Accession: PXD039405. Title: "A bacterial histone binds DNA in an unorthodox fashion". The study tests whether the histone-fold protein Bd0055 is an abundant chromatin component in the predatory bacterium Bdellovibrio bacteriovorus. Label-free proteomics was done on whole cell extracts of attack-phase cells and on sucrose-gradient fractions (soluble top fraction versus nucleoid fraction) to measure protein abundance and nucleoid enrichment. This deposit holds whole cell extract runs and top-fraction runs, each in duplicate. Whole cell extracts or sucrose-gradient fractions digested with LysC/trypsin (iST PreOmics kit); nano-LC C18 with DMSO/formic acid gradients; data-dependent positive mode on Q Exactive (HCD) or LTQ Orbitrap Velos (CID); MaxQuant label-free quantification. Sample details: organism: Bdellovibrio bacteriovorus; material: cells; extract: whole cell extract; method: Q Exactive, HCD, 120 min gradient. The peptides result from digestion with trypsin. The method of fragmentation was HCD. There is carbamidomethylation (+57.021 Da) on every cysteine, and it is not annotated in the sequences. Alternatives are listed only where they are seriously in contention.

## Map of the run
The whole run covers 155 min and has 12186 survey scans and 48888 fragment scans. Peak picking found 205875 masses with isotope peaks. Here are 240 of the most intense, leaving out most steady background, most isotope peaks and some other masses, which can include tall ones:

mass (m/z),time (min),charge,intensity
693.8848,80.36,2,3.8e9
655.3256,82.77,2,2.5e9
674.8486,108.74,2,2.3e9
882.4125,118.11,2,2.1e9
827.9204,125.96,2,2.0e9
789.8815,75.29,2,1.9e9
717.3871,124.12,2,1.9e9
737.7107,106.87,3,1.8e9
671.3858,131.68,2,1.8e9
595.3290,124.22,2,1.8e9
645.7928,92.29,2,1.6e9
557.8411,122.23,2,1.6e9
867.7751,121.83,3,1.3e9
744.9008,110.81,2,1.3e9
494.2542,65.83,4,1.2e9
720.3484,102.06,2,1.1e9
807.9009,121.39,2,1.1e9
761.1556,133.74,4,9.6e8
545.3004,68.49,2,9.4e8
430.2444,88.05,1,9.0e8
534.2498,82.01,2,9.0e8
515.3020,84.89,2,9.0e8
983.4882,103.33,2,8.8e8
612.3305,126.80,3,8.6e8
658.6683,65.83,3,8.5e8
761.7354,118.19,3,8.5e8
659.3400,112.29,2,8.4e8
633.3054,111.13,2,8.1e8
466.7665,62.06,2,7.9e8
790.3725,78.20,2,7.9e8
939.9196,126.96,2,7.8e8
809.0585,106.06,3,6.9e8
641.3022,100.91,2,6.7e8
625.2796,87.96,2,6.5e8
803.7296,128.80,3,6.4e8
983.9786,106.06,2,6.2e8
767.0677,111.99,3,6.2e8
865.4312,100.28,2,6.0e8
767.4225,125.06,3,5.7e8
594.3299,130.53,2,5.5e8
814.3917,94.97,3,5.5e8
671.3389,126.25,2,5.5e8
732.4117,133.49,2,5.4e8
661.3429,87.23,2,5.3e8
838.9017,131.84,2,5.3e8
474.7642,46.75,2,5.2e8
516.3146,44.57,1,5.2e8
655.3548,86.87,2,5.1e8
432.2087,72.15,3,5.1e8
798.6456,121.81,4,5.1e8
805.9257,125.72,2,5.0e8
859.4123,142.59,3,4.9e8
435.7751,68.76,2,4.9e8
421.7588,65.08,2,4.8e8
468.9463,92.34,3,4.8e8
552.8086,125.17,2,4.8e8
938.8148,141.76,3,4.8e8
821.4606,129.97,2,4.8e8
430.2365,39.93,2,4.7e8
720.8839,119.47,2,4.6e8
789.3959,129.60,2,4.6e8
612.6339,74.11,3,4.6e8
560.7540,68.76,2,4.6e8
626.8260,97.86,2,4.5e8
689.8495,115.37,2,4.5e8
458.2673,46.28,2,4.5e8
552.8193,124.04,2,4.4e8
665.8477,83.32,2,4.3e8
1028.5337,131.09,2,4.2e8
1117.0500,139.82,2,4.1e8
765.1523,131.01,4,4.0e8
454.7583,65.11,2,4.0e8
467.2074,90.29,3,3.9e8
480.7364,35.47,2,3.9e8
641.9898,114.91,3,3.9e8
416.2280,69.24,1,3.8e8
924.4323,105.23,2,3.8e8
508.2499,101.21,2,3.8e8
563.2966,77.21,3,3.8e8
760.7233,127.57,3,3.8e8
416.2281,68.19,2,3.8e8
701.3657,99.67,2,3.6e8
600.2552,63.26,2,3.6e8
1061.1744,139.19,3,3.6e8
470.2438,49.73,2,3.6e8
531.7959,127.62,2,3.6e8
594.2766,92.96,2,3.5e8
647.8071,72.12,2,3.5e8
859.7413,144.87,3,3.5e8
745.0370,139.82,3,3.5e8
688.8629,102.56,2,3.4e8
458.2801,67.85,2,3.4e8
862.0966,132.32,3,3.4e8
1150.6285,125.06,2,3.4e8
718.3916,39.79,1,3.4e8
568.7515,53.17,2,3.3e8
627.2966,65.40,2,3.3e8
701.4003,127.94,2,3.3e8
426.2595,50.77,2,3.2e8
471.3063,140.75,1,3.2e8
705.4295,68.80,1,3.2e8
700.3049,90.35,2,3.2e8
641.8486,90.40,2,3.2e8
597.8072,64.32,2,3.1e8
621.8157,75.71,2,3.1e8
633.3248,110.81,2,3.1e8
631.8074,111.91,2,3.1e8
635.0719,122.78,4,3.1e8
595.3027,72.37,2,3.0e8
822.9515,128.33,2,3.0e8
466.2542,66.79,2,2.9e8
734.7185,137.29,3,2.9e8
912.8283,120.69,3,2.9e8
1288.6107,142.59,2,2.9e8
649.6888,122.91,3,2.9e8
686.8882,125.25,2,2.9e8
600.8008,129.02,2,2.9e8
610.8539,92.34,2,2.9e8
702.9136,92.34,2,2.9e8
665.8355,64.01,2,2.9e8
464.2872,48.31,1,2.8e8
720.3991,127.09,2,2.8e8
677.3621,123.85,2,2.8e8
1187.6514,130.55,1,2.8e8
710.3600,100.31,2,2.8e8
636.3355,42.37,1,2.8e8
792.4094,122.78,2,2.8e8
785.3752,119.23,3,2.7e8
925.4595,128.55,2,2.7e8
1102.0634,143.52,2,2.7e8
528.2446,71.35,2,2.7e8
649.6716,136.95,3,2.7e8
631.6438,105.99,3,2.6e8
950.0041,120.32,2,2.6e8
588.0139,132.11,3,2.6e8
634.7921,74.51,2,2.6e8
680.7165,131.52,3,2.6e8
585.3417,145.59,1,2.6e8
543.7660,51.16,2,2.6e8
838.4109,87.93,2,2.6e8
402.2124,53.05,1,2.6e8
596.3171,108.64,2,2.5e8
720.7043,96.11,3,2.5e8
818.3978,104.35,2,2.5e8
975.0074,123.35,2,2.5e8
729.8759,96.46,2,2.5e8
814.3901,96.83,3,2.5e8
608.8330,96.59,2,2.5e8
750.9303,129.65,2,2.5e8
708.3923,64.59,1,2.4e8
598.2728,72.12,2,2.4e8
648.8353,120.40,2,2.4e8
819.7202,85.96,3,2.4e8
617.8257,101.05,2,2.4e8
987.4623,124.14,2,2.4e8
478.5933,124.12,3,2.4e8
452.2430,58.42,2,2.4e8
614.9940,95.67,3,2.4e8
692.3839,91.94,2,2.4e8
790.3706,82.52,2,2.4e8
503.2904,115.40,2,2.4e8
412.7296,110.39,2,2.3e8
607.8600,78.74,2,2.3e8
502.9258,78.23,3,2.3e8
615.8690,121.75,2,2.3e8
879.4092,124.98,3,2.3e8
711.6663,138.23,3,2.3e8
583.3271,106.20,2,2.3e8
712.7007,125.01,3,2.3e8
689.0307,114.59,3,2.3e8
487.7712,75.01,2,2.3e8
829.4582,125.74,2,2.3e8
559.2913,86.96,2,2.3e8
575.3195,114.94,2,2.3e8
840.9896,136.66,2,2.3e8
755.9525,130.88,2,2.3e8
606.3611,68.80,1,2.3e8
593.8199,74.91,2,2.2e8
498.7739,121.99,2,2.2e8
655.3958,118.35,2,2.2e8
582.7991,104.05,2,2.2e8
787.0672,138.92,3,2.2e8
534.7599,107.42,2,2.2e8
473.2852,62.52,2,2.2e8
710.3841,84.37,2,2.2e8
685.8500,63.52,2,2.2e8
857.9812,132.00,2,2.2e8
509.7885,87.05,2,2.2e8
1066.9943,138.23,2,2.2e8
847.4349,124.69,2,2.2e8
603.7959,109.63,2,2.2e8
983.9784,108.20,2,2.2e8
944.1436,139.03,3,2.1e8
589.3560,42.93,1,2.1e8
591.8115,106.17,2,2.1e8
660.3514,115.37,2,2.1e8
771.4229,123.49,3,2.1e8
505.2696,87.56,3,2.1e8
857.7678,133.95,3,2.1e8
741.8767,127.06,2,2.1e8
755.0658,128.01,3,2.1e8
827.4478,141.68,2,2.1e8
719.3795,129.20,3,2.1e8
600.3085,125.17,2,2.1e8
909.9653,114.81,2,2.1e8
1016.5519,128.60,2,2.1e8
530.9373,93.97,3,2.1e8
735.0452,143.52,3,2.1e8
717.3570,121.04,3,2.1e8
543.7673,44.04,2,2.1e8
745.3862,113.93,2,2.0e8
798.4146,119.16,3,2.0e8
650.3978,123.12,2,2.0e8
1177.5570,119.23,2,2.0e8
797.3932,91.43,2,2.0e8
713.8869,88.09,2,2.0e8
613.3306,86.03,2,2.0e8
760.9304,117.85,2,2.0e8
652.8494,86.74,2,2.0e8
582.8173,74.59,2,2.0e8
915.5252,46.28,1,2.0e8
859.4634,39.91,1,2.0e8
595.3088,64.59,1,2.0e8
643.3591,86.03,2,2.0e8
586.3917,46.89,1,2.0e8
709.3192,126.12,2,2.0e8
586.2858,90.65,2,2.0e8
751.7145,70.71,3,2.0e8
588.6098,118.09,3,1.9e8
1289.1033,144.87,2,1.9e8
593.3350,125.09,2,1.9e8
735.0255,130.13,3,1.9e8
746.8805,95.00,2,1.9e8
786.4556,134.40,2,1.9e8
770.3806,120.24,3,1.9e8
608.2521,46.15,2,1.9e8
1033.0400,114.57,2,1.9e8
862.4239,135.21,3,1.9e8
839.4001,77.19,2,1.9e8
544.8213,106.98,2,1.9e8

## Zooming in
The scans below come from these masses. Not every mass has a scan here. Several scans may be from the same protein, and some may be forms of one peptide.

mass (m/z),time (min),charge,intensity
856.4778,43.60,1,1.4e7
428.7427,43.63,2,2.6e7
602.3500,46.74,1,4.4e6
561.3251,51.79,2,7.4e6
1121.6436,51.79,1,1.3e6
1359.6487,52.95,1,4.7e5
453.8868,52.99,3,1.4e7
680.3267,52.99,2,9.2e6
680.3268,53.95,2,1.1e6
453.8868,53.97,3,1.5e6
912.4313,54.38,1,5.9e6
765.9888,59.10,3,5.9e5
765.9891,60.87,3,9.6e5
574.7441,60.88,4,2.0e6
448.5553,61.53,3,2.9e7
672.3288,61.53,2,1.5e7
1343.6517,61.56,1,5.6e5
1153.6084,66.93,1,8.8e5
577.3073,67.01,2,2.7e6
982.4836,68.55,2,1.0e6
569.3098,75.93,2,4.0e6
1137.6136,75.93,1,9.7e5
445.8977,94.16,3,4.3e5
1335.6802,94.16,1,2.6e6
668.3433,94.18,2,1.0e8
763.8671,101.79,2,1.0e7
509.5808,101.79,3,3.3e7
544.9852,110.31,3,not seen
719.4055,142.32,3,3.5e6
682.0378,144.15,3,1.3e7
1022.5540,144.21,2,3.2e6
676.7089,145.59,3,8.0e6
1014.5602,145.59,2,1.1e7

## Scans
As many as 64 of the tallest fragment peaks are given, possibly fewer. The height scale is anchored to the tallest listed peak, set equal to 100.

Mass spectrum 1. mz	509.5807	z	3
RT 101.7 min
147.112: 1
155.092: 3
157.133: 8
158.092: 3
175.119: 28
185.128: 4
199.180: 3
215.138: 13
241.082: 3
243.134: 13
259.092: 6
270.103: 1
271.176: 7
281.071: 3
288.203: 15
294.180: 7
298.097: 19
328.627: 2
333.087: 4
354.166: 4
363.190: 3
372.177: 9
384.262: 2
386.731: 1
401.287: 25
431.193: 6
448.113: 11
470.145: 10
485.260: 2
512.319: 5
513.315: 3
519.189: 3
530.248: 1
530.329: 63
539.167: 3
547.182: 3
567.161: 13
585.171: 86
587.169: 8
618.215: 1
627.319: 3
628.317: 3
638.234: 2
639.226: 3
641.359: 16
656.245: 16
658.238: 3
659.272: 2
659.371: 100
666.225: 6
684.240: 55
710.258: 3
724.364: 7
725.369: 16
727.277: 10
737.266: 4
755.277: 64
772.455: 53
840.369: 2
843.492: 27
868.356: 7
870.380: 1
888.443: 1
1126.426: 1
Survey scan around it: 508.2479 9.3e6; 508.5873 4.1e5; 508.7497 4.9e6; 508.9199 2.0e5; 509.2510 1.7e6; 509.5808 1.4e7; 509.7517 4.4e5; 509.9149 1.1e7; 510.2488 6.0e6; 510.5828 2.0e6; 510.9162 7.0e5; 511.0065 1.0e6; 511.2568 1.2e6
What it could be: {"HCGDDVALEELIR": "99%"}
Source protein: Bacterioferritin (bfr, Q6MMV9)
Explained peaks: 175.119 -> y(1), 288.203 -> y(2), 401.287 -> y(3), 530.329 -> y(4), 659.371 -> y(5), 772.455 -> y(6), 386.731 -> y(6)++, 843.492 -> y(7), 298.097 -> b(2), 470.145 -> b(4), 585.171 -> b(5), 684.240 -> b(6), 755.277 -> b(7), 868.356 -> b(8), 158.092 -> y(1)-NH3, 271.176 -> y(2)-NH3, 384.262 -> y(3)-NH3, 512.319 -> y(4)-H2O, 641.359 -> y(5)-H2O, 567.161 -> b(5)-H2O, 666.225 -> b(6)-H2O, 737.266 -> b(7)-H2O, 270.103 -> a(2), 656.245 -> a(6), 727.277 -> a(7), 840.369 -> a(8), 157.133 -> internal AL-CO, 185.128 -> internal AL, 215.138 -> internal LE-CO, 241.082 -> internal EE-H2O, 243.134 -> internal LE, 259.092 -> internal EE, 333.087 -> internal CGD, 354.166 -> internal LEE-H2O, 372.177 -> internal LEE, 448.113 -> internal CGDD, 485.260 -> internal LEEL

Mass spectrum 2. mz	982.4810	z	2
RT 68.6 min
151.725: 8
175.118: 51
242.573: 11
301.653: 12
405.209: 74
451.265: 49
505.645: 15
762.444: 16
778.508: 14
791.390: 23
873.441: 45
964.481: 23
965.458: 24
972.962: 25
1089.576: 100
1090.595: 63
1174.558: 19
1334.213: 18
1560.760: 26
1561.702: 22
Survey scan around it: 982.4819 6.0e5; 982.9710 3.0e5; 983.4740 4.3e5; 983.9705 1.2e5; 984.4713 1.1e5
What it could be: no reliable match

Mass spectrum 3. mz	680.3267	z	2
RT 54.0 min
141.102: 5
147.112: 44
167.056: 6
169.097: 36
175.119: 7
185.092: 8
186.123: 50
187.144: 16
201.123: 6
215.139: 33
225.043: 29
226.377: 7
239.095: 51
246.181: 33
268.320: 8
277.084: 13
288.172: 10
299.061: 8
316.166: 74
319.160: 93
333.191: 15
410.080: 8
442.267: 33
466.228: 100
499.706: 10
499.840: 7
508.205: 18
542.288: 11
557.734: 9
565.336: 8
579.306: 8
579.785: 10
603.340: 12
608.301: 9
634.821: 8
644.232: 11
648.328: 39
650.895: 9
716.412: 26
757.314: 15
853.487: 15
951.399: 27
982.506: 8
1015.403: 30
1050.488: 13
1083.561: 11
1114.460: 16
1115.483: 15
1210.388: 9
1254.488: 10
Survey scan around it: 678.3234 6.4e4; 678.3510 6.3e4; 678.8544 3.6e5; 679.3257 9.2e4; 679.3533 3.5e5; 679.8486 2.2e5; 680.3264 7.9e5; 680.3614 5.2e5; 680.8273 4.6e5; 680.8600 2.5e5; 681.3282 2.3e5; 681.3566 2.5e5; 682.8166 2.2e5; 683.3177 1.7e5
What it could be: {"M[+15.9949]ETEHIEEVVK": "99%"}
Source protein: Bacterioferritin (bfr, Q6MMV9)
Explained peaks: 147.112 -> y(1), 246.181 -> y(2), 603.340 -> y(5), 716.412 -> y(6), 853.487 -> y(7), 982.506 -> y(8), 1083.561 -> y(9), 542.288 -> y(9)++, 277.084 -> b(2), 644.232 -> b(5), 757.314 -> b(6), 1015.403 -> b(8), 508.205 -> b(8)++, 1114.460 -> b(9), 557.734 -> b(9)++, 951.399 -> b(8)-CH4SO, 648.328 -> prec-CH4SO++

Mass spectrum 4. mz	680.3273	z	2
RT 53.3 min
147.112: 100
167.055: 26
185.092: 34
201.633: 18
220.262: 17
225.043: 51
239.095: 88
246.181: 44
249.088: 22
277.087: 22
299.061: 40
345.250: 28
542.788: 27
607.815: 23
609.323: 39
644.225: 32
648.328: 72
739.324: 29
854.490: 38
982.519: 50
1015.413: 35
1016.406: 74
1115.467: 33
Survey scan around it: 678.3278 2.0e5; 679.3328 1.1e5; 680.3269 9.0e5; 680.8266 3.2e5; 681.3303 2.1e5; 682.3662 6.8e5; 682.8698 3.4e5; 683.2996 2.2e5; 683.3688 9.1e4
The same precursor as scan 3. Recurring here: scan 3's b(2), b(5), b(8), y(1), y(2) and y(8).
What it could be: {"M[+15.9949]ETEHIEEVVK": "98%"}
Source protein: Bacterioferritin (bfr, Q6MMV9)
Explained peaks: 147.112 -> y(1), 246.181 -> y(2), 345.250 -> y(3), 982.519 -> y(8), 277.087 -> b(2), 644.225 -> b(5), 1015.413 -> b(8), 249.088 -> a(2), 648.328 -> prec-CH4SO++

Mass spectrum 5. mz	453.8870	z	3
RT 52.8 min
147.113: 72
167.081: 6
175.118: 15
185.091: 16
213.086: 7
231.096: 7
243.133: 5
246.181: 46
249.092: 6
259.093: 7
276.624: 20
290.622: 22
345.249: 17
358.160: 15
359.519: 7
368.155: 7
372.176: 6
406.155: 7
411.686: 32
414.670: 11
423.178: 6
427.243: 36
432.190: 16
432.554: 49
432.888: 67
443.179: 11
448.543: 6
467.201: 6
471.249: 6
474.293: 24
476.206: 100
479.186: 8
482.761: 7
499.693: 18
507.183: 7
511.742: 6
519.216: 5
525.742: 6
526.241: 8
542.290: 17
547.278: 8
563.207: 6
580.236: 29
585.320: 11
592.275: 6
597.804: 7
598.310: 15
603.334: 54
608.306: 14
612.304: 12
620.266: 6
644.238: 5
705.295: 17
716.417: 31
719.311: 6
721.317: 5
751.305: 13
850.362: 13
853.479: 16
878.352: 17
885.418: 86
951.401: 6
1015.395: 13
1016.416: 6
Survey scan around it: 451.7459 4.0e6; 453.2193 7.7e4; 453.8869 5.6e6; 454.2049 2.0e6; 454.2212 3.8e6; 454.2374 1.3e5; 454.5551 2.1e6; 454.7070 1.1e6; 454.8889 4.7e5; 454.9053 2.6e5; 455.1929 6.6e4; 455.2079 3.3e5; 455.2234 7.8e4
Same neutral mass as scan 3, in a different charge state. Recurring here: that scan's b(5), b(8), y(1), y(2), y(5), y(6), y(7) and y(9)++.
What it could be: {"M[+15.9949]ETEHIEEVVK": "99%"}
Source protein: Bacterioferritin (bfr, Q6MMV9)
Explained peaks: 147.113 -> y(1), 246.181 -> y(2), 345.249 -> y(3), 474.293 -> y(4), 603.334 -> y(5), 716.417 -> y(6), 853.479 -> y(7), 427.243 -> y(7)++, 542.290 -> y(9)++, 507.183 -> b(4), 644.238 -> b(5), 1015.395 -> b(8), 585.320 -> y(5)-H2O, 482.761 -> y(8)-H2O++, 597.804 -> y(10)-H2O++, 213.086 -> b(2)-CH4SO, 443.179 -> b(4)-CH4SO, 580.236 -> b(5)-CH4SO, 951.401 -> b(8)-CH4SO, 249.092 -> a(2), 432.554 -> prec-CH4SO+++, 358.160 -> internal EEV, 368.155 -> internal TEH, 372.176 -> internal IEE, 432.888 -> prec-CH4SO+++ iso1

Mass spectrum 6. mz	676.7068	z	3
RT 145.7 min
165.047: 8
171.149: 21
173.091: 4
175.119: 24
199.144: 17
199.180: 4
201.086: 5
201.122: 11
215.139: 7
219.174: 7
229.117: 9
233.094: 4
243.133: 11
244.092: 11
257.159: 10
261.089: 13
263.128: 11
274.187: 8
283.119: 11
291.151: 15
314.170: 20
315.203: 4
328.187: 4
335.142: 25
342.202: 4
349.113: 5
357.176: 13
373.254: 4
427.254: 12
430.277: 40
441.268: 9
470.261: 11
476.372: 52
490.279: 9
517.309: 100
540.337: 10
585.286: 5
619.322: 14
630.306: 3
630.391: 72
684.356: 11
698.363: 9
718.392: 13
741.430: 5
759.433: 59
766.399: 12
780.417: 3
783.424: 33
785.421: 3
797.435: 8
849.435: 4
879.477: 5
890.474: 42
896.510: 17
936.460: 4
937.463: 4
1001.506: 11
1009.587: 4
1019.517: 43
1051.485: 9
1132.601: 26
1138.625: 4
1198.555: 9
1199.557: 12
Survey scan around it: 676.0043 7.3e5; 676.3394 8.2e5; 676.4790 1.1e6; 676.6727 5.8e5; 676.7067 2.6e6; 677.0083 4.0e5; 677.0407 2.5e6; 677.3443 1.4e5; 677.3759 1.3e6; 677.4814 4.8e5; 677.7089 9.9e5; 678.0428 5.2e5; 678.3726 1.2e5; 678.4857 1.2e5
What it could be: {"VVDLLNEIIEMEISGVVR": "99%"}
Source protein: Bacterioferritin (bfr, Q6MMV9)
Explained peaks: 175.119 -> y(1), 274.187 -> y(2), 373.254 -> y(3), 430.277 -> y(4), 517.309 -> y(5), 630.391 -> y(6), 759.433 -> y(7), 890.474 -> y(8), 1019.517 -> y(9), 1132.601 -> y(10), 199.144 -> b(2), 314.170 -> b(3), 427.254 -> b(4), 540.337 -> b(5), 783.424 -> b(7), 896.510 -> b(8), 1009.587 -> b(9), 1138.625 -> b(10), 257.159 -> y(2)-NH3, 741.430 -> y(7)-H2O, 1001.506 -> y(9)-H2O, 766.399 -> b(7)-NH3, 879.477 -> b(8)-NH3, 171.149 -> a(2), 201.122 -> internal IS, 215.139 -> internal EI-CO, 229.117 -> internal DL, 233.094 -> internal EM-CO, 243.133 -> internal EI, 244.092 -> internal NE, 261.089 -> internal EM, 328.187 -> internal VDL, 342.202 -> internal DLL, 357.176 -> internal LNE, 441.268 -> internal VDLL, 470.261 -> internal LLNE

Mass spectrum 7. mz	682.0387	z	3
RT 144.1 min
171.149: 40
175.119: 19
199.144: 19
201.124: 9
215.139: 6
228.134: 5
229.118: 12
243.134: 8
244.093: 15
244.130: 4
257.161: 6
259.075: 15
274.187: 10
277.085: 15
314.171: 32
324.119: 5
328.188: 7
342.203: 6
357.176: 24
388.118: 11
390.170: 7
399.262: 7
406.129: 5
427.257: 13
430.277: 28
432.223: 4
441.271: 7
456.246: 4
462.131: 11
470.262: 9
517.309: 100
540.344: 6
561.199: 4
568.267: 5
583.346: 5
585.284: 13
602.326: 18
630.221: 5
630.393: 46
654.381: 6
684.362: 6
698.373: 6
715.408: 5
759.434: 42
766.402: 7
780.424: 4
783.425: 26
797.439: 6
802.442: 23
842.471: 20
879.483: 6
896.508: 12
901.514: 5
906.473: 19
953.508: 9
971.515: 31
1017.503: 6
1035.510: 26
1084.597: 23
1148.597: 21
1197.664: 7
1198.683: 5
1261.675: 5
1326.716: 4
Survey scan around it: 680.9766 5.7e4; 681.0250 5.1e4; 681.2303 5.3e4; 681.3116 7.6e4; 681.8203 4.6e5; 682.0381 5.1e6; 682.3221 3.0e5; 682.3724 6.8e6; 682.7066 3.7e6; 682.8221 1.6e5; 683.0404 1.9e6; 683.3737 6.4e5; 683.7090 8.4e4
Compared with scan 6, the neutral mass is about 16.00 Da heavier. The peaks in common include that scan's b(7), b(8), y(1), y(2), y(4), y(5), y(6) and y(7). Moved by the same mass: that scan's y(8) to 906.473, y(9) to 1035.510, y(10) to 1148.597.
What it could be: {"VVDLLNEIIEM[+15.9949]EISGVVR": "99%"}
Source protein: Bacterioferritin (bfr, Q6MMV9)
Explained peaks: 175.119 -> y(1), 274.187 -> y(2), 430.277 -> y(4), 517.309 -> y(5), 630.393 -> y(6), 759.434 -> y(7), 906.473 -> y(8), 1035.510 -> y(9), 1148.597 -> y(10), 1261.675 -> y(11), 199.144 -> b(2), 314.171 -> b(3), 427.257 -> b(4), 540.344 -> b(5), 654.381 -> b(6), 783.425 -> b(7), 896.508 -> b(8), 257.161 -> y(2)-NH3, 842.471 -> y(8)-CH4SO, 971.515 -> y(9)-CH4SO, 1017.503 -> y(9)-H2O, 1084.597 -> y(10)-CH4SO, 766.402 -> b(7)-NH3, 879.483 -> b(8)-NH3, 171.149 -> a(2), 399.262 -> a(4), 201.124 -> internal IS, 215.139 -> internal EI-CO, 228.134 -> internal LN, 229.118 -> internal DL, 243.134 -> internal EI, 244.093 -> internal NE, 244.130 -> internal SGV, 259.075 -> internal EM[+15.9949]-H2O, 277.085 -> internal EM[+15.9949], 328.188 -> internal VDL, 342.203 -> internal DLL, 357.176 -> internal LNE, 388.118 -> internal EM[+15.9949]E-H2O, 390.170 -> internal IEM[+15.9949], 406.129 -> internal EM[+15.9949]E, 441.271 -> internal VDLL, 456.246 -> internal DLLN, 470.262 -> internal LLNE

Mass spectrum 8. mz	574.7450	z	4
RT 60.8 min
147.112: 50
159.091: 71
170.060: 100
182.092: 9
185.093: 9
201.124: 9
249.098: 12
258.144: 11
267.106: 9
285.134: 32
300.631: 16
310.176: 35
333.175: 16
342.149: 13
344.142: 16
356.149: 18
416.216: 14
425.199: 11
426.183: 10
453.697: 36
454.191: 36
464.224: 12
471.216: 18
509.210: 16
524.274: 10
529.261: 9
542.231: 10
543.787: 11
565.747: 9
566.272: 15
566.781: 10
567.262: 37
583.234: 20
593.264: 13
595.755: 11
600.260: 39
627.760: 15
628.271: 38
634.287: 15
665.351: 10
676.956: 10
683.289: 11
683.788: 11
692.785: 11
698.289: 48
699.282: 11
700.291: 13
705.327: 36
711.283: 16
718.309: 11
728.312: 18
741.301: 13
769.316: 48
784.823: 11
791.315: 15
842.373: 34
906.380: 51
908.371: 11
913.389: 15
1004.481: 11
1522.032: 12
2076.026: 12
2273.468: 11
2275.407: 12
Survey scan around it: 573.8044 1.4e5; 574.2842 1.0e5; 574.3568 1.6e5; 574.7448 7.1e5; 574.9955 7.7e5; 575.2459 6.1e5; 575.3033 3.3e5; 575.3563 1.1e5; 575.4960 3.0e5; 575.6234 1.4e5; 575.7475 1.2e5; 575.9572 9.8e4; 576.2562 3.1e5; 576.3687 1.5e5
What it could be: {"WFHEQANEGYQHASM[+15.9949]MGEK": "85%", "WFHEQANEGYQHASMM[+15.9949]GEK": "10%"}
The site of the modification is ambiguous.
Source protein: Bacterioferritin (bfr, Q6MMV9)
Explained peaks under the best match: 147.112 -> y(1), 333.175 -> y(3), 464.224 -> y(4), 698.289 -> y(6), 769.316 -> y(7), 906.380 -> y(8), 453.697 -> y(8)++, 627.760 -> y(11)++, 784.823 -> y(14)++, 471.216 -> b(3), 600.260 -> b(4), 300.631 -> b(4)++, 728.312 -> b(5), 913.389 -> b(7), 258.144 -> y(2)-H2O, 634.287 -> y(6)-CH4SO, 509.210 -> y(9)-NH3++, 683.289 -> y(12)-H2O++, 711.283 -> b(5)-NH3, 356.149 -> b(5)-NH3++, 791.315 -> b(13)-NH3++, 908.371 -> b(15)-NH3++, 249.098 -> internal HE-H2O, 267.106 -> internal HE, 285.134 -> internal FH, 542.231 -> internal FHEQ, 159.091 -> W immonium, 683.788 -> y(12)-H2O++ iso1

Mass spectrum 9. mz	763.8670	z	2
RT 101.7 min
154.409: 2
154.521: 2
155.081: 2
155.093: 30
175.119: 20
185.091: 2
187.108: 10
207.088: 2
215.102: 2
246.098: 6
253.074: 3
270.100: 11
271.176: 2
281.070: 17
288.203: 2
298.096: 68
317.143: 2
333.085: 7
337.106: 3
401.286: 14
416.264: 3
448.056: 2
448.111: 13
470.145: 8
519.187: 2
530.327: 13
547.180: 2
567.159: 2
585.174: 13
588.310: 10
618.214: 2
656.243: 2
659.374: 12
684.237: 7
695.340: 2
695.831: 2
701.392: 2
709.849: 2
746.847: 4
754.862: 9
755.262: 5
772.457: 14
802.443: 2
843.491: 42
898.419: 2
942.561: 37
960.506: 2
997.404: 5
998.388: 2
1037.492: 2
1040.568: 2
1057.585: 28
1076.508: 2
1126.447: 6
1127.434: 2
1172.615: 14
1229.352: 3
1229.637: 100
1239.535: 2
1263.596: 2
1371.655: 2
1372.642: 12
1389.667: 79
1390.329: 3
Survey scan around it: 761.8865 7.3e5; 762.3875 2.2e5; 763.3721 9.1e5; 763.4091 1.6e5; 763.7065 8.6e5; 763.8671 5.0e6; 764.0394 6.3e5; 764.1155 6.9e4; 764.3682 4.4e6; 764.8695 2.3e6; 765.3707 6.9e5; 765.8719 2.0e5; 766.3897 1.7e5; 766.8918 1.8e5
Same neutral mass as scan 1, in a different charge state and at about the same time. The peaks in common include that scan's b(6), y(1), y(2), y(3), y(4), y(5), y(6) and y(7).
What it could be: {"HCGDDVALEELIR": "99%"}
Source protein: Bacterioferritin (bfr, Q6MMV9)
Explained peaks: 175.119 -> y(1), 288.203 -> y(2), 401.286 -> y(3), 530.327 -> y(4), 659.374 -> y(5), 772.457 -> y(6), 843.491 -> y(7), 942.561 -> y(8), 1057.585 -> y(9), 1172.615 -> y(10), 1229.637 -> y(11), 1389.667 -> y(12), 695.340 -> y(12)++, 298.096 -> b(2), 470.145 -> b(4), 585.174 -> b(5), 684.237 -> b(6), 997.404 -> b(9), 1126.447 -> b(10), 1239.535 -> b(11), 271.176 -> y(2)-NH3, 1040.568 -> y(9)-NH3, 1371.655 -> y(12)-H2O, 1372.642 -> y(12)-NH3, 337.106 -> b(3)-H2O, 567.159 -> b(5)-H2O, 270.100 -> a(2), 656.243 -> a(6), 754.862 -> prec-H2O++, 187.108 -> internal DV-CO, 215.102 -> internal DV, 333.085 -> internal CGD, 448.111 -> internal CGDD

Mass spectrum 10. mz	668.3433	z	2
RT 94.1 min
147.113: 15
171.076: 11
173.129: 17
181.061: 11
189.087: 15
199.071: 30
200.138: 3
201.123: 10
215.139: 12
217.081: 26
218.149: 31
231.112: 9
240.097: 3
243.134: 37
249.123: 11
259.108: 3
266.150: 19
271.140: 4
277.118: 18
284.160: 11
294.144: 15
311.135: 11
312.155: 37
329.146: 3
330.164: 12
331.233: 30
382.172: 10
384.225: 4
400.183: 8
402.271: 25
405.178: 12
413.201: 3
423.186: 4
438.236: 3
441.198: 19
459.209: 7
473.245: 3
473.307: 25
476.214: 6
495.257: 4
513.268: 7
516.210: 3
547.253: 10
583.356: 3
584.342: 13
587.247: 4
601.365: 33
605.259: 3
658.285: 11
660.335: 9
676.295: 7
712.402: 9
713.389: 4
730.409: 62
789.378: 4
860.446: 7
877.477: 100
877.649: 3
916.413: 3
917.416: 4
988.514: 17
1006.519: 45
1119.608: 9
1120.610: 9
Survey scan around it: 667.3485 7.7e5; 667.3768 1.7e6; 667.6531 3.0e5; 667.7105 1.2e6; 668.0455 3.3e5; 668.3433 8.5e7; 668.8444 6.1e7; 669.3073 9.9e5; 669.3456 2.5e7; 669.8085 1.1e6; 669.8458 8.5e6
What it could be: {"ESLEFEQAALAK": "99%"}
Source protein: Bacterioferritin (bfr, Q6MMV9)
Explained peaks: 147.113 -> y(1), 218.149 -> y(2), 331.233 -> y(3), 402.271 -> y(4), 473.307 -> y(5), 601.365 -> y(6), 730.409 -> y(7), 877.477 -> y(8), 1006.519 -> y(9), 1119.608 -> y(10), 217.081 -> b(2), 330.164 -> b(3), 459.209 -> b(4), 200.138 -> y(2)-H2O, 201.123 -> y(2)-NH3, 584.342 -> y(6)-NH3, 712.402 -> y(7)-H2O, 860.446 -> y(8)-NH3, 988.514 -> y(9)-H2O, 199.071 -> b(2)-H2O, 312.155 -> b(3)-H2O, 441.198 -> b(4)-H2O, 189.087 -> a(2), 215.139 -> internal LE-CO, 243.134 -> internal LE, 249.123 -> internal EF-CO, 259.108 -> internal EF-H2O, 271.140 -> internal QAA, 277.118 -> internal EF, 311.135 -> internal EQA-H2O, 329.146 -> internal EQA, 384.225 -> internal QAAL, 400.183 -> internal EQAA, 405.178 -> internal FEQ, 476.214 -> internal FEQA, 1120.610 -> y(10) iso1

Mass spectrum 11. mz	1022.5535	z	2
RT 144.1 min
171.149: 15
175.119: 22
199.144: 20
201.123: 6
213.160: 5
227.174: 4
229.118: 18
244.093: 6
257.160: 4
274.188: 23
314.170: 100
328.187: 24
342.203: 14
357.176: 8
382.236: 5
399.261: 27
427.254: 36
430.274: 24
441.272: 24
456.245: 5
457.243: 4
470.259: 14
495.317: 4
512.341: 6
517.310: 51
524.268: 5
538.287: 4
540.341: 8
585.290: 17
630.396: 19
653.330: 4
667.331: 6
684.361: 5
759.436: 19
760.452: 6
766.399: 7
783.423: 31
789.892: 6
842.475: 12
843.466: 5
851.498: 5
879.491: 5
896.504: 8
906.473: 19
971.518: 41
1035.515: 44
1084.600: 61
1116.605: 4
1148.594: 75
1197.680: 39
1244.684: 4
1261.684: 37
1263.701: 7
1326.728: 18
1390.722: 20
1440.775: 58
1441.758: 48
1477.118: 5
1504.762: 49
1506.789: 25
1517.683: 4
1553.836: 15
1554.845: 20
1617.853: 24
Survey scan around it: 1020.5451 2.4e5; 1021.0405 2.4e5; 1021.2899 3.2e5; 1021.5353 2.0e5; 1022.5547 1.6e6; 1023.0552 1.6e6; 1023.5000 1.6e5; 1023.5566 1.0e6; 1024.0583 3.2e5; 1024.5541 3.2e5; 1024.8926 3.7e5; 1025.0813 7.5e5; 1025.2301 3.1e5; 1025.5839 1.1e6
The same neutral mass as scan 7, in a different charge state and at about the same time. Shared peaks include scan 7's y(4), y(5), y(6), y(7), y(8), y(9), y(10) and y(11).
What it could be: {"VVDLLNEIIEM[+15.9949]EISGVVR": "99%"}
Source protein: Bacterioferritin (bfr, Q6MMV9)
Explained peaks: 175.119 -> y(1), 274.188 -> y(2), 430.274 -> y(4), 517.310 -> y(5), 630.396 -> y(6), 759.436 -> y(7), 906.473 -> y(8), 1035.515 -> y(9), 1148.594 -> y(10), 1261.684 -> y(11), 1390.722 -> y(12), 1504.762 -> y(13), 1617.853 -> y(14), 199.144 -> b(2), 314.170 -> b(3), 427.254 -> b(4), 540.341 -> b(5), 783.423 -> b(7), 896.504 -> b(8), 257.160 -> y(2)-NH3, 842.475 -> y(8)-CH4SO, 971.518 -> y(9)-CH4SO, 1084.600 -> y(10)-CH4SO, 1197.680 -> y(11)-CH4SO, 1326.728 -> y(12)-CH4SO, 1440.775 -> y(13)-CH4SO, 766.399 -> b(7)-NH3, 879.491 -> b(8)-NH3, 171.149 -> a(2), 399.261 -> a(4), 512.341 -> a(5), 201.123 -> internal IS, 227.174 -> internal LL, 229.118 -> internal DL, 244.093 -> internal NE, 328.187 -> internal VDL, 342.203 -> internal DLL, 357.176 -> internal LNE, 441.272 -> internal VDLL, 456.245 -> internal DLLN, 470.259 -> internal LLNE

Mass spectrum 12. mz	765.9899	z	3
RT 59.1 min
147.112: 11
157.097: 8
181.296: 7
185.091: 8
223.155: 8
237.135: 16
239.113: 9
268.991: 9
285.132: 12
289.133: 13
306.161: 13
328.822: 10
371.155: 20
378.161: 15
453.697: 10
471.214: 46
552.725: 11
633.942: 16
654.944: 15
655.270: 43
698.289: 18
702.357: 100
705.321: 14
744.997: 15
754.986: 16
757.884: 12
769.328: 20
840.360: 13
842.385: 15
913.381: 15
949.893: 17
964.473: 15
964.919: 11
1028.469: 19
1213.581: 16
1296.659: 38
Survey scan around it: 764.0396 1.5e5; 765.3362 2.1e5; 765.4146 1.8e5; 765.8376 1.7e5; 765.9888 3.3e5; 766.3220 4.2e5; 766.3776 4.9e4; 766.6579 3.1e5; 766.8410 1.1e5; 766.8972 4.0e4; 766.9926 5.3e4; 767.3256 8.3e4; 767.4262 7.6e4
The same neutral mass as scan 8, in a different charge state, but 2 min earlier. A modification may sit on another residue here, which would move the fragments between the two sites. Shared peaks include that scan's b(3), b(7), y(1), y(6), y(7) and y(8)++.
What it could be: {"WFHEQANEGYQHASMM[+15.9949]GEK": "50%", "WFHEQANEGYQHASM[+15.9949]MGEK": "40%"}
The site of the modification is ambiguous.
Source protein: Bacterioferritin (bfr, Q6MMV9)
Explained peaks under the best match: 147.112 -> y(1), 698.289 -> y(6), 769.328 -> y(7), 453.697 -> y(8)++, 654.944 -> y(17)+++, 471.214 -> b(3), 913.381 -> b(7), 705.321 -> y(7)-CH4SO, 842.385 -> y(8)-CH4SO, 306.161 -> a(2)

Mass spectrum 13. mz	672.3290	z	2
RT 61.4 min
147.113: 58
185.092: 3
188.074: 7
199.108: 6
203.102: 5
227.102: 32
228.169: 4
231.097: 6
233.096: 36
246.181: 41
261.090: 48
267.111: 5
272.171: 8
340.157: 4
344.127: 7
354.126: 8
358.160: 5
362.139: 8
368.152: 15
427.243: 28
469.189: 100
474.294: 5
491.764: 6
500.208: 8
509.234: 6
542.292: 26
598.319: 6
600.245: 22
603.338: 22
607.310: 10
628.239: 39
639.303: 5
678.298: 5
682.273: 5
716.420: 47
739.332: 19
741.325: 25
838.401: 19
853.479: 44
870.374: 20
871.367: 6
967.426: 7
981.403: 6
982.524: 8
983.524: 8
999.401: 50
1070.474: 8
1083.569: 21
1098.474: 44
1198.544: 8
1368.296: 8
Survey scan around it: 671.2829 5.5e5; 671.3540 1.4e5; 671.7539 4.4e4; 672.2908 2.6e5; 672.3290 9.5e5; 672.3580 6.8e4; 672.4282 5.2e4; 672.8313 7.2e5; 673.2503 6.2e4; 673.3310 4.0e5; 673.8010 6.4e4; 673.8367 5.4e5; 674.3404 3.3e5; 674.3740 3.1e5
Relative to scan 3, the neutral mass is about 16.00 Da lighter. Recurring here: that scan's y(1), y(2), y(5), y(6), y(7), y(8), y(9) and y(9)++. Shifted by that mass, divided by the ion's charge: that scan's b(2) to 261.090, b(5) to 628.239, b(6) to 741.325, b(8) to 999.401, b(8)++ to 500.208.
What it could be: {"METEHIEEVVK": "99%"}
Source protein: Bacterioferritin (bfr, Q6MMV9)
Explained peaks: 147.113 -> y(1), 246.181 -> y(2), 474.294 -> y(4), 603.338 -> y(5), 716.420 -> y(6), 853.479 -> y(7), 427.243 -> y(7)++, 982.524 -> y(8), 491.764 -> y(8)++, 1083.569 -> y(9), 542.292 -> y(9)++, 261.090 -> b(2), 362.139 -> b(3), 628.239 -> b(5), 741.325 -> b(6), 870.374 -> b(7), 999.401 -> b(8), 500.208 -> b(8)++, 1098.474 -> b(9), 228.169 -> y(2)-H2O, 344.127 -> b(3)-H2O, 981.403 -> b(8)-H2O, 233.096 -> a(2), 600.245 -> a(5), 203.102 -> internal ET-CO, 231.097 -> internal ET, 267.111 -> internal EH, 358.160 -> internal EEV, 509.234 -> internal EHIE, 983.524 -> y(8) iso1

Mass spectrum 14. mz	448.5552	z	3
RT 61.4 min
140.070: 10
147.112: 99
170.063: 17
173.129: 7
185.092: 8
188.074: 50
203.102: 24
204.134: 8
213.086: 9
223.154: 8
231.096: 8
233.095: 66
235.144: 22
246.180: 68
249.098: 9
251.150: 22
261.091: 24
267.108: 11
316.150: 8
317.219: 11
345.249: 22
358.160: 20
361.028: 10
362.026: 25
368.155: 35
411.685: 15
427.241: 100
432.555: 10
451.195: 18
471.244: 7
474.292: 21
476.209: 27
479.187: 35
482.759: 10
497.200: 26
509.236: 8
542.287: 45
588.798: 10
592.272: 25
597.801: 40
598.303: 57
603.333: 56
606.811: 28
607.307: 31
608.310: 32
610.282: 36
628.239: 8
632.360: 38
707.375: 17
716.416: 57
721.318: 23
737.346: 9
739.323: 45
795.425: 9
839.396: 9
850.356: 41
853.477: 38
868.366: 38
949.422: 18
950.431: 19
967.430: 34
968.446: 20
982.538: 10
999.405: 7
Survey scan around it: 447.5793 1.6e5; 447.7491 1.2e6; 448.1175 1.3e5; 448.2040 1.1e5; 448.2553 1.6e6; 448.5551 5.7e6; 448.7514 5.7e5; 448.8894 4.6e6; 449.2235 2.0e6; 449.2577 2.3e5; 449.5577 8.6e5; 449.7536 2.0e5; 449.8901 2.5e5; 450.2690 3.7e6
The same neutral mass as scan 13, at another charge and at about the same time. The peaks in common include scan 13's y(1), y(2), y(4), y(5), y(6), y(7), y(7)++ and y(9)++.
What it could be: {"METEHIEEVVK": "99%"}
Source protein: Bacterioferritin (bfr, Q6MMV9)
Explained peaks: 147.112 -> y(1), 246.180 -> y(2), 345.249 -> y(3), 173.129 -> y(3)++, 474.292 -> y(4), 603.333 -> y(5), 716.416 -> y(6), 853.477 -> y(7), 427.241 -> y(7)++, 542.287 -> y(9)++, 606.811 -> y(10)++, 261.091 -> b(2), 628.239 -> b(5), 999.405 -> b(8), 482.759 -> y(8)-H2O++, 597.801 -> y(10)-H2O++, 233.095 -> a(2), 203.102 -> internal ET-CO, 213.086 -> internal ET-H2O, 223.154 -> internal HI-CO, 231.096 -> internal ET, 249.098 -> internal EH-H2O, 251.150 -> internal HI, 267.108 -> internal EH, 358.160 -> internal EEV, 368.155 -> internal TEH, 471.244 -> internal IEEV, 497.200 -> internal ETEH, 509.236 -> internal EHIE, 598.303 -> y(10)-H2O++ iso1, 607.307 -> y(10)++ iso1

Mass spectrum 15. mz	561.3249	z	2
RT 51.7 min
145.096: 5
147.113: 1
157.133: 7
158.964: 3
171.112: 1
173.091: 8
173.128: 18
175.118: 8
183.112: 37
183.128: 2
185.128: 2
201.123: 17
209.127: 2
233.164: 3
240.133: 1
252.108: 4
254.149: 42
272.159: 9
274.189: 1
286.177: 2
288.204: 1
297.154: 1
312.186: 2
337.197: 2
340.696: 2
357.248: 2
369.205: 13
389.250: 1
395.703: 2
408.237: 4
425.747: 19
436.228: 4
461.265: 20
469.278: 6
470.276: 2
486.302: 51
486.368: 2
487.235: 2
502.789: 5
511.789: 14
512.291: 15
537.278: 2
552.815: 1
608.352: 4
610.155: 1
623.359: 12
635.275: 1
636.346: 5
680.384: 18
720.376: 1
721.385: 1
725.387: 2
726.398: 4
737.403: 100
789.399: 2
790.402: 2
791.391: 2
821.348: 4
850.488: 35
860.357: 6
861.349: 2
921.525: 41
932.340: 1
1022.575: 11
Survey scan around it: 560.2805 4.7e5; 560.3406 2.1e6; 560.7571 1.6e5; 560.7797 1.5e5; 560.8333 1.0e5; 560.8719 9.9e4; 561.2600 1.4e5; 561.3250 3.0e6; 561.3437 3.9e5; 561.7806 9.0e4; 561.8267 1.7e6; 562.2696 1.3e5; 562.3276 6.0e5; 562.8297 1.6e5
What it could be: {"VTALGGHPTLR": "99%"}
Source protein: Bacterioferritin (bfr, Q6MMV9)
Explained peaks: 175.118 -> y(1), 288.204 -> y(2), 389.250 -> y(3), 486.302 -> y(4), 623.359 -> y(5), 312.186 -> y(5)++, 680.384 -> y(6), 340.696 -> y(6)++, 737.403 -> y(7), 369.205 -> y(7)++, 850.488 -> y(8), 425.747 -> y(8)++, 921.525 -> y(9), 461.265 -> y(9)++, 1022.575 -> y(10), 511.789 -> y(10)++, 201.123 -> b(2), 272.159 -> b(3), 636.346 -> b(7), 469.278 -> y(4)-NH3, 720.376 -> y(7)-NH3, 502.789 -> y(10)-H2O++, 183.112 -> b(2)-H2O, 254.149 -> b(3)-H2O, 173.128 -> a(2), 608.352 -> a(7), 552.815 -> prec-NH3++, 145.096 -> internal TA-CO, 157.133 -> internal AL-CO, 171.112 -> internal LG, 173.091 -> internal TA, 185.128 -> internal AL, 252.108 -> internal GGH, 286.177 -> internal TAL, 512.291 -> y(10)++ iso1

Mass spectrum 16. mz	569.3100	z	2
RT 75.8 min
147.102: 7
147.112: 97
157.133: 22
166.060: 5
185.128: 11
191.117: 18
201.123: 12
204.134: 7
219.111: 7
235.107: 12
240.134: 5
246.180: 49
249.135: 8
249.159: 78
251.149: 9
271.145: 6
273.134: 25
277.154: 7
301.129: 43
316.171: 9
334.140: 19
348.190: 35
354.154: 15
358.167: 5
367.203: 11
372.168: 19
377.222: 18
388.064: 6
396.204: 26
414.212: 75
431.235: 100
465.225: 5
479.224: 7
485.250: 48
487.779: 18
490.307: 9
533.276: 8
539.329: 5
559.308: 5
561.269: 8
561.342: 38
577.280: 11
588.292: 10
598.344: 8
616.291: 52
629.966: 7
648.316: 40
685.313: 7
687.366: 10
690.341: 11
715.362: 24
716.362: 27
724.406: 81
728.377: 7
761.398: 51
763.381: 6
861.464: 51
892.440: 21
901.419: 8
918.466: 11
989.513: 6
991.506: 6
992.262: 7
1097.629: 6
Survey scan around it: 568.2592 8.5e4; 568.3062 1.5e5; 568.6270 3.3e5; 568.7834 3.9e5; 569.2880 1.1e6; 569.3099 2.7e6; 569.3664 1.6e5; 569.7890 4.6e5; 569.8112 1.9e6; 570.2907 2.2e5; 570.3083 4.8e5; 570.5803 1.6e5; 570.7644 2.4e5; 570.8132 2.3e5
What it could be: {"YLHYALMVK": "99%"}
Source protein: Bacterioferritin (bfr, Q6MMV9)
Explained peaks: 147.112 -> y(1), 246.180 -> y(2), 377.222 -> y(3), 490.307 -> y(4), 561.342 -> y(5), 724.406 -> y(6), 861.464 -> y(7), 431.235 -> y(7)++, 487.779 -> y(8)++, 277.154 -> b(2), 414.212 -> b(3), 577.280 -> b(4), 648.316 -> b(5), 761.398 -> b(6), 892.440 -> b(7), 991.506 -> b(8), 396.204 -> b(3)-H2O, 249.159 -> a(2), 157.133 -> internal AL-CO, 185.128 -> internal AL, 235.107 -> internal YA, 251.149 -> internal LH, 273.134 -> internal HY-CO, 301.129 -> internal HY, 316.171 -> internal ALM, 348.190 -> internal YAL, 372.168 -> internal HYA, 485.250 -> internal LHYA

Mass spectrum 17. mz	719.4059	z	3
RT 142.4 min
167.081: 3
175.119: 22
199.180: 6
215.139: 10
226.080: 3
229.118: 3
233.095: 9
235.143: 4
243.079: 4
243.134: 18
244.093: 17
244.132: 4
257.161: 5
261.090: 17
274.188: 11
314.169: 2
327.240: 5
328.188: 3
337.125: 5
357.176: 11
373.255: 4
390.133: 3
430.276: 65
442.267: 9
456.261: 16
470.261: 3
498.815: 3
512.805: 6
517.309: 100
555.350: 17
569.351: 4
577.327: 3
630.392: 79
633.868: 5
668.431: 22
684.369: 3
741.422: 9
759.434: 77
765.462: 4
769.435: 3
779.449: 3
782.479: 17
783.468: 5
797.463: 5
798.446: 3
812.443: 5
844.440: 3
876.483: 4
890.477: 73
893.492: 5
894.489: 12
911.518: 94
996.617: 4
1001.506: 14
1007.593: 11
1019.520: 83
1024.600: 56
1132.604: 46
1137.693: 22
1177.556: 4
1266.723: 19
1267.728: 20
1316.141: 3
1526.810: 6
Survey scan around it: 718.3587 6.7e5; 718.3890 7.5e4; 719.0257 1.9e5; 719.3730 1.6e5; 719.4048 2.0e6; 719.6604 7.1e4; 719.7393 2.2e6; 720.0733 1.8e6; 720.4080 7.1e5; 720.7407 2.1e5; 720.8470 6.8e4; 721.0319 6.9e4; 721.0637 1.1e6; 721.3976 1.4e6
Compared with scan 6, this peptide measures about 128.10 Da heavier. Recurring here: that scan's y(3), y(4), y(5), y(6), y(7), y(8), y(9) and y(10). Moved by the same mass: scan 6's b(2) to 327.240 (b(3) here), b(3) to 442.267 (b(4) here), b(4) to 555.350 (b(5) here), b(5) to 668.431 (b(6) here), b(7) to 911.518 (b(8) here).
What it could be: {"KVVDLLNEIIEMEISGVVR": "99%"}
Source protein: Bacterioferritin (bfr, Q6MMV9)
Explained peaks: 175.119 -> y(1), 274.188 -> y(2), 373.255 -> y(3), 430.276 -> y(4), 517.309 -> y(5), 630.392 -> y(6), 759.434 -> y(7), 890.477 -> y(8), 1019.520 -> y(9), 1132.604 -> y(10), 327.240 -> b(3), 442.267 -> b(4), 555.350 -> b(5), 668.431 -> b(6), 782.479 -> b(7), 911.518 -> b(8), 456.261 -> b(8)++, 1024.600 -> b(9), 512.805 -> b(9)++, 1137.693 -> b(10), 569.351 -> b(10)++, 1266.723 -> b(11), 633.868 -> b(11)++, 1526.810 -> b(13), 257.161 -> y(2)-NH3, 741.422 -> y(7)-H2O, 1001.506 -> y(9)-H2O, 894.489 -> b(8)-NH3, 215.139 -> internal EI-CO, 226.080 -> internal NE-H2O, 229.118 -> internal DL, 233.095 -> internal EM-CO, 243.079 -> internal EM-H2O, 243.134 -> internal EI, 244.093 -> internal NE, 261.090 -> internal EM, 314.169 -> internal VVD, 328.188 -> internal VDL, 357.176 -> internal LNE, 390.133 -> internal EME, 470.261 -> internal LLNE, 1267.728 -> b(11) iso1

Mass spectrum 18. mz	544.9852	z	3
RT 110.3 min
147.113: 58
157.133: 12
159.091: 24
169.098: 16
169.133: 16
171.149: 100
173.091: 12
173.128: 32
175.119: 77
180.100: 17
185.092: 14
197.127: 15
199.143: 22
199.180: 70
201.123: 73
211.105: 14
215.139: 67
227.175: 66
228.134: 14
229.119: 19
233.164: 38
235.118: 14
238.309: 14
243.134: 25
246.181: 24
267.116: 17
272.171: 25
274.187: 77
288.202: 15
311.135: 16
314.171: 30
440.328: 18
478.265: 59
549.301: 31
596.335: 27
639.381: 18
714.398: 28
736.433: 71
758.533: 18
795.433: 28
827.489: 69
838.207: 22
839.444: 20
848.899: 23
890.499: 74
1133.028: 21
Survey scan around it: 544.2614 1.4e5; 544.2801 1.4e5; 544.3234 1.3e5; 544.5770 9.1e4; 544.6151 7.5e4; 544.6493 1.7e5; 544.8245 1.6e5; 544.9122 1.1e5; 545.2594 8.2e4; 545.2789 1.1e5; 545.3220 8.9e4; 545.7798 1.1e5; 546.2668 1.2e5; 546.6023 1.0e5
What it could be: no reliable match

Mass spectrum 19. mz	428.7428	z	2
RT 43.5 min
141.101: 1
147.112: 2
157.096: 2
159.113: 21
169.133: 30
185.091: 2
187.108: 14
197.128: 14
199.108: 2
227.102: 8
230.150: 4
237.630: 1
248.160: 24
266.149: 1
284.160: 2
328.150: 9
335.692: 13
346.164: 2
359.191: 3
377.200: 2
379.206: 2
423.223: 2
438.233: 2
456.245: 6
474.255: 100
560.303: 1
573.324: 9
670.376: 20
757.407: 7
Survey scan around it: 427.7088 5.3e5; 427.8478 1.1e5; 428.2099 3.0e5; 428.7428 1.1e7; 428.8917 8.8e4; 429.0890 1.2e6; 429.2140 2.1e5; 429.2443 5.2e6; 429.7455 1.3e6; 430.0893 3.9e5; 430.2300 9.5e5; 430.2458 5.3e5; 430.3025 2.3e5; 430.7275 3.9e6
What it could be: {"VSPVPETK": "99%"}
Source protein: Bacterioferritin (bfr, Q6MMV9)
Explained peaks: 147.112 -> y(1), 248.160 -> y(2), 377.200 -> y(3), 474.255 -> y(4), 237.630 -> y(4)++, 573.324 -> y(5), 670.376 -> y(6), 335.692 -> y(6)++, 757.407 -> y(7), 379.206 -> y(7)++, 187.108 -> b(2), 284.160 -> b(3), 230.150 -> y(2)-H2O, 359.191 -> y(3)-H2O, 456.245 -> y(4)-H2O, 266.149 -> b(3)-H2O, 159.113 -> a(2), 157.096 -> internal SP-CO, 169.133 -> internal PV-CO, 185.091 -> internal SP, 197.128 -> internal PV, 199.108 -> internal PE-CO, 227.102 -> internal PE, 328.150 -> internal PET, 423.223 -> internal PVPE

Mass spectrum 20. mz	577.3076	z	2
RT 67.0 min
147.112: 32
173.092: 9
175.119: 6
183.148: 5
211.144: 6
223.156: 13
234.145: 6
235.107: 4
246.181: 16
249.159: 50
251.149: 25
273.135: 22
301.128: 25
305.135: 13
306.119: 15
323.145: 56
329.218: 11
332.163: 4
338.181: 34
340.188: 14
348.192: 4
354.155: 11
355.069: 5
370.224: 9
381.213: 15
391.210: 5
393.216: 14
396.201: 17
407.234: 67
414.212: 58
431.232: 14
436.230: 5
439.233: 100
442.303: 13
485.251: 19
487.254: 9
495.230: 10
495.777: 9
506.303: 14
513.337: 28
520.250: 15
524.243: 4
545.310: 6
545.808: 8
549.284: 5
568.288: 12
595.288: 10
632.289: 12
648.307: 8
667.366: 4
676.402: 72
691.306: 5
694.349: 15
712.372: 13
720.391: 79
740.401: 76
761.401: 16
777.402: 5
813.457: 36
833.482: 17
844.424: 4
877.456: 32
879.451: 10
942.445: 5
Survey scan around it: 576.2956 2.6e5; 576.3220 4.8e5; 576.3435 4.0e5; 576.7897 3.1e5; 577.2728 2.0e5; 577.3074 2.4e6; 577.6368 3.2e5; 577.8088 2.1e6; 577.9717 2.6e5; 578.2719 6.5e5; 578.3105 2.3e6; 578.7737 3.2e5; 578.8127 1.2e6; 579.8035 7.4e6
Against scan 16, this peptide measures about 16.00 Da heavier. The peaks in common include that scan's b(3), b(5), b(6), y(1) and y(2). Shifted by that mass, divided by the ion's charge: that scan's y(3) to 393.216, y(4) to 506.303, y(6) to 740.401, y(7) to 877.456, y(7)++ to 439.233.
What it could be: {"YLHYALM[+15.9949]VK": "99%"}
Source protein: Bacterioferritin (bfr, Q6MMV9)
Explained peaks: 147.112 -> y(1), 246.181 -> y(2), 393.216 -> y(3), 506.303 -> y(4), 740.401 -> y(6), 877.456 -> y(7), 439.233 -> y(7)++, 495.777 -> y(8)++, 414.212 -> b(3), 648.307 -> b(5), 761.401 -> b(6), 329.218 -> y(3)-CH4SO, 442.303 -> y(4)-CH4SO, 513.337 -> y(5)-CH4SO, 676.402 -> y(6)-CH4SO, 813.457 -> y(7)-CH4SO, 407.234 -> y(7)-CH4SO++, 396.201 -> b(3)-H2O, 249.159 -> a(2), 545.310 -> prec-CH4SO++, 332.163 -> internal ALM[+15.9949], 348.192 -> internal YAL, 431.232 -> internal ALM[+15.9949]V, 485.251 -> internal LHYA, 495.230 -> internal YALM[+15.9949]

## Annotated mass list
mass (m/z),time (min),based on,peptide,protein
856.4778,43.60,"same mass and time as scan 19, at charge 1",VSPVPETK,bfr
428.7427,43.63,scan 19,VSPVPETK,bfr
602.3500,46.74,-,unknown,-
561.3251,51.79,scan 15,VTALGGHPTLR,bfr
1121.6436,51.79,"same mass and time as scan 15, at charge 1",VTALGGHPTLR,bfr
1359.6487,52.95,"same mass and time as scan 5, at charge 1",M[+15.9949]ETEHIEEVVK,bfr
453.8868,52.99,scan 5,M[+15.9949]ETEHIEEVVK,bfr
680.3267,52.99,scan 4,M[+15.9949]ETEHIEEVVK,bfr
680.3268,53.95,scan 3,M[+15.9949]ETEHIEEVVK,bfr
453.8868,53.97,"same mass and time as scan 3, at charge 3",M[+15.9949]ETEHIEEVVK,bfr
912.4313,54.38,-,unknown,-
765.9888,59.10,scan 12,WFHEQANEGYQHASMM[+15.9949]GEK (site uncertain),bfr
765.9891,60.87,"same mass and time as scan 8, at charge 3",WFHEQANEGYQHASM[+15.9949]MGEK (site uncertain),bfr
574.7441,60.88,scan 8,WFHEQANEGYQHASM[+15.9949]MGEK (site uncertain),bfr
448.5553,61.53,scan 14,METEHIEEVVK,bfr
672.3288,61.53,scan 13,METEHIEEVVK,bfr
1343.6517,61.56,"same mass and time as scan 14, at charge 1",METEHIEEVVK,bfr
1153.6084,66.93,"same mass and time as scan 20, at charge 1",YLHYALM[+15.9949]VK,bfr
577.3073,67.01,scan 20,YLHYALM[+15.9949]VK,bfr
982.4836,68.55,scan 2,unknown,-
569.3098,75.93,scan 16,YLHYALMVK,bfr
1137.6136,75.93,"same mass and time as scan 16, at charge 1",YLHYALMVK,bfr
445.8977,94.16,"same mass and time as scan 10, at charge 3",ESLEFEQAALAK,bfr
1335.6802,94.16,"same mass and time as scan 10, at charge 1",ESLEFEQAALAK,bfr
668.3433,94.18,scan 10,ESLEFEQAALAK,bfr
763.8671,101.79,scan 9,HCGDDVALEELIR,bfr
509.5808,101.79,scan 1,HCGDDVALEELIR,bfr
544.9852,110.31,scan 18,unknown,-
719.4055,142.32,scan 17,KVVDLLNEIIEMEISGVVR,bfr
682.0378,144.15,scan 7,VVDLLNEIIEM[+15.9949]EISGVVR,bfr
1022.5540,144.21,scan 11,VVDLLNEIIEM[+15.9949]EISGVVR,bfr
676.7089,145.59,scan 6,VVDLLNEIIEMEISGVVR,bfr
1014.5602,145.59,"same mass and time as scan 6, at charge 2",VVDLLNEIIEMEISGVVR,bfr

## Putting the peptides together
- Scans 1, 3, 4, 5, 6, 7, 8, 9, 10, 11, 12, 13, 14, 15, 16, 17, 19 and 20: 9 peptides of Bacterioferritin (bfr, Q6MMV9). These scans cover residues 7-34, 44-81, 91-102, 109-121 and 126-136 of its 142 residues.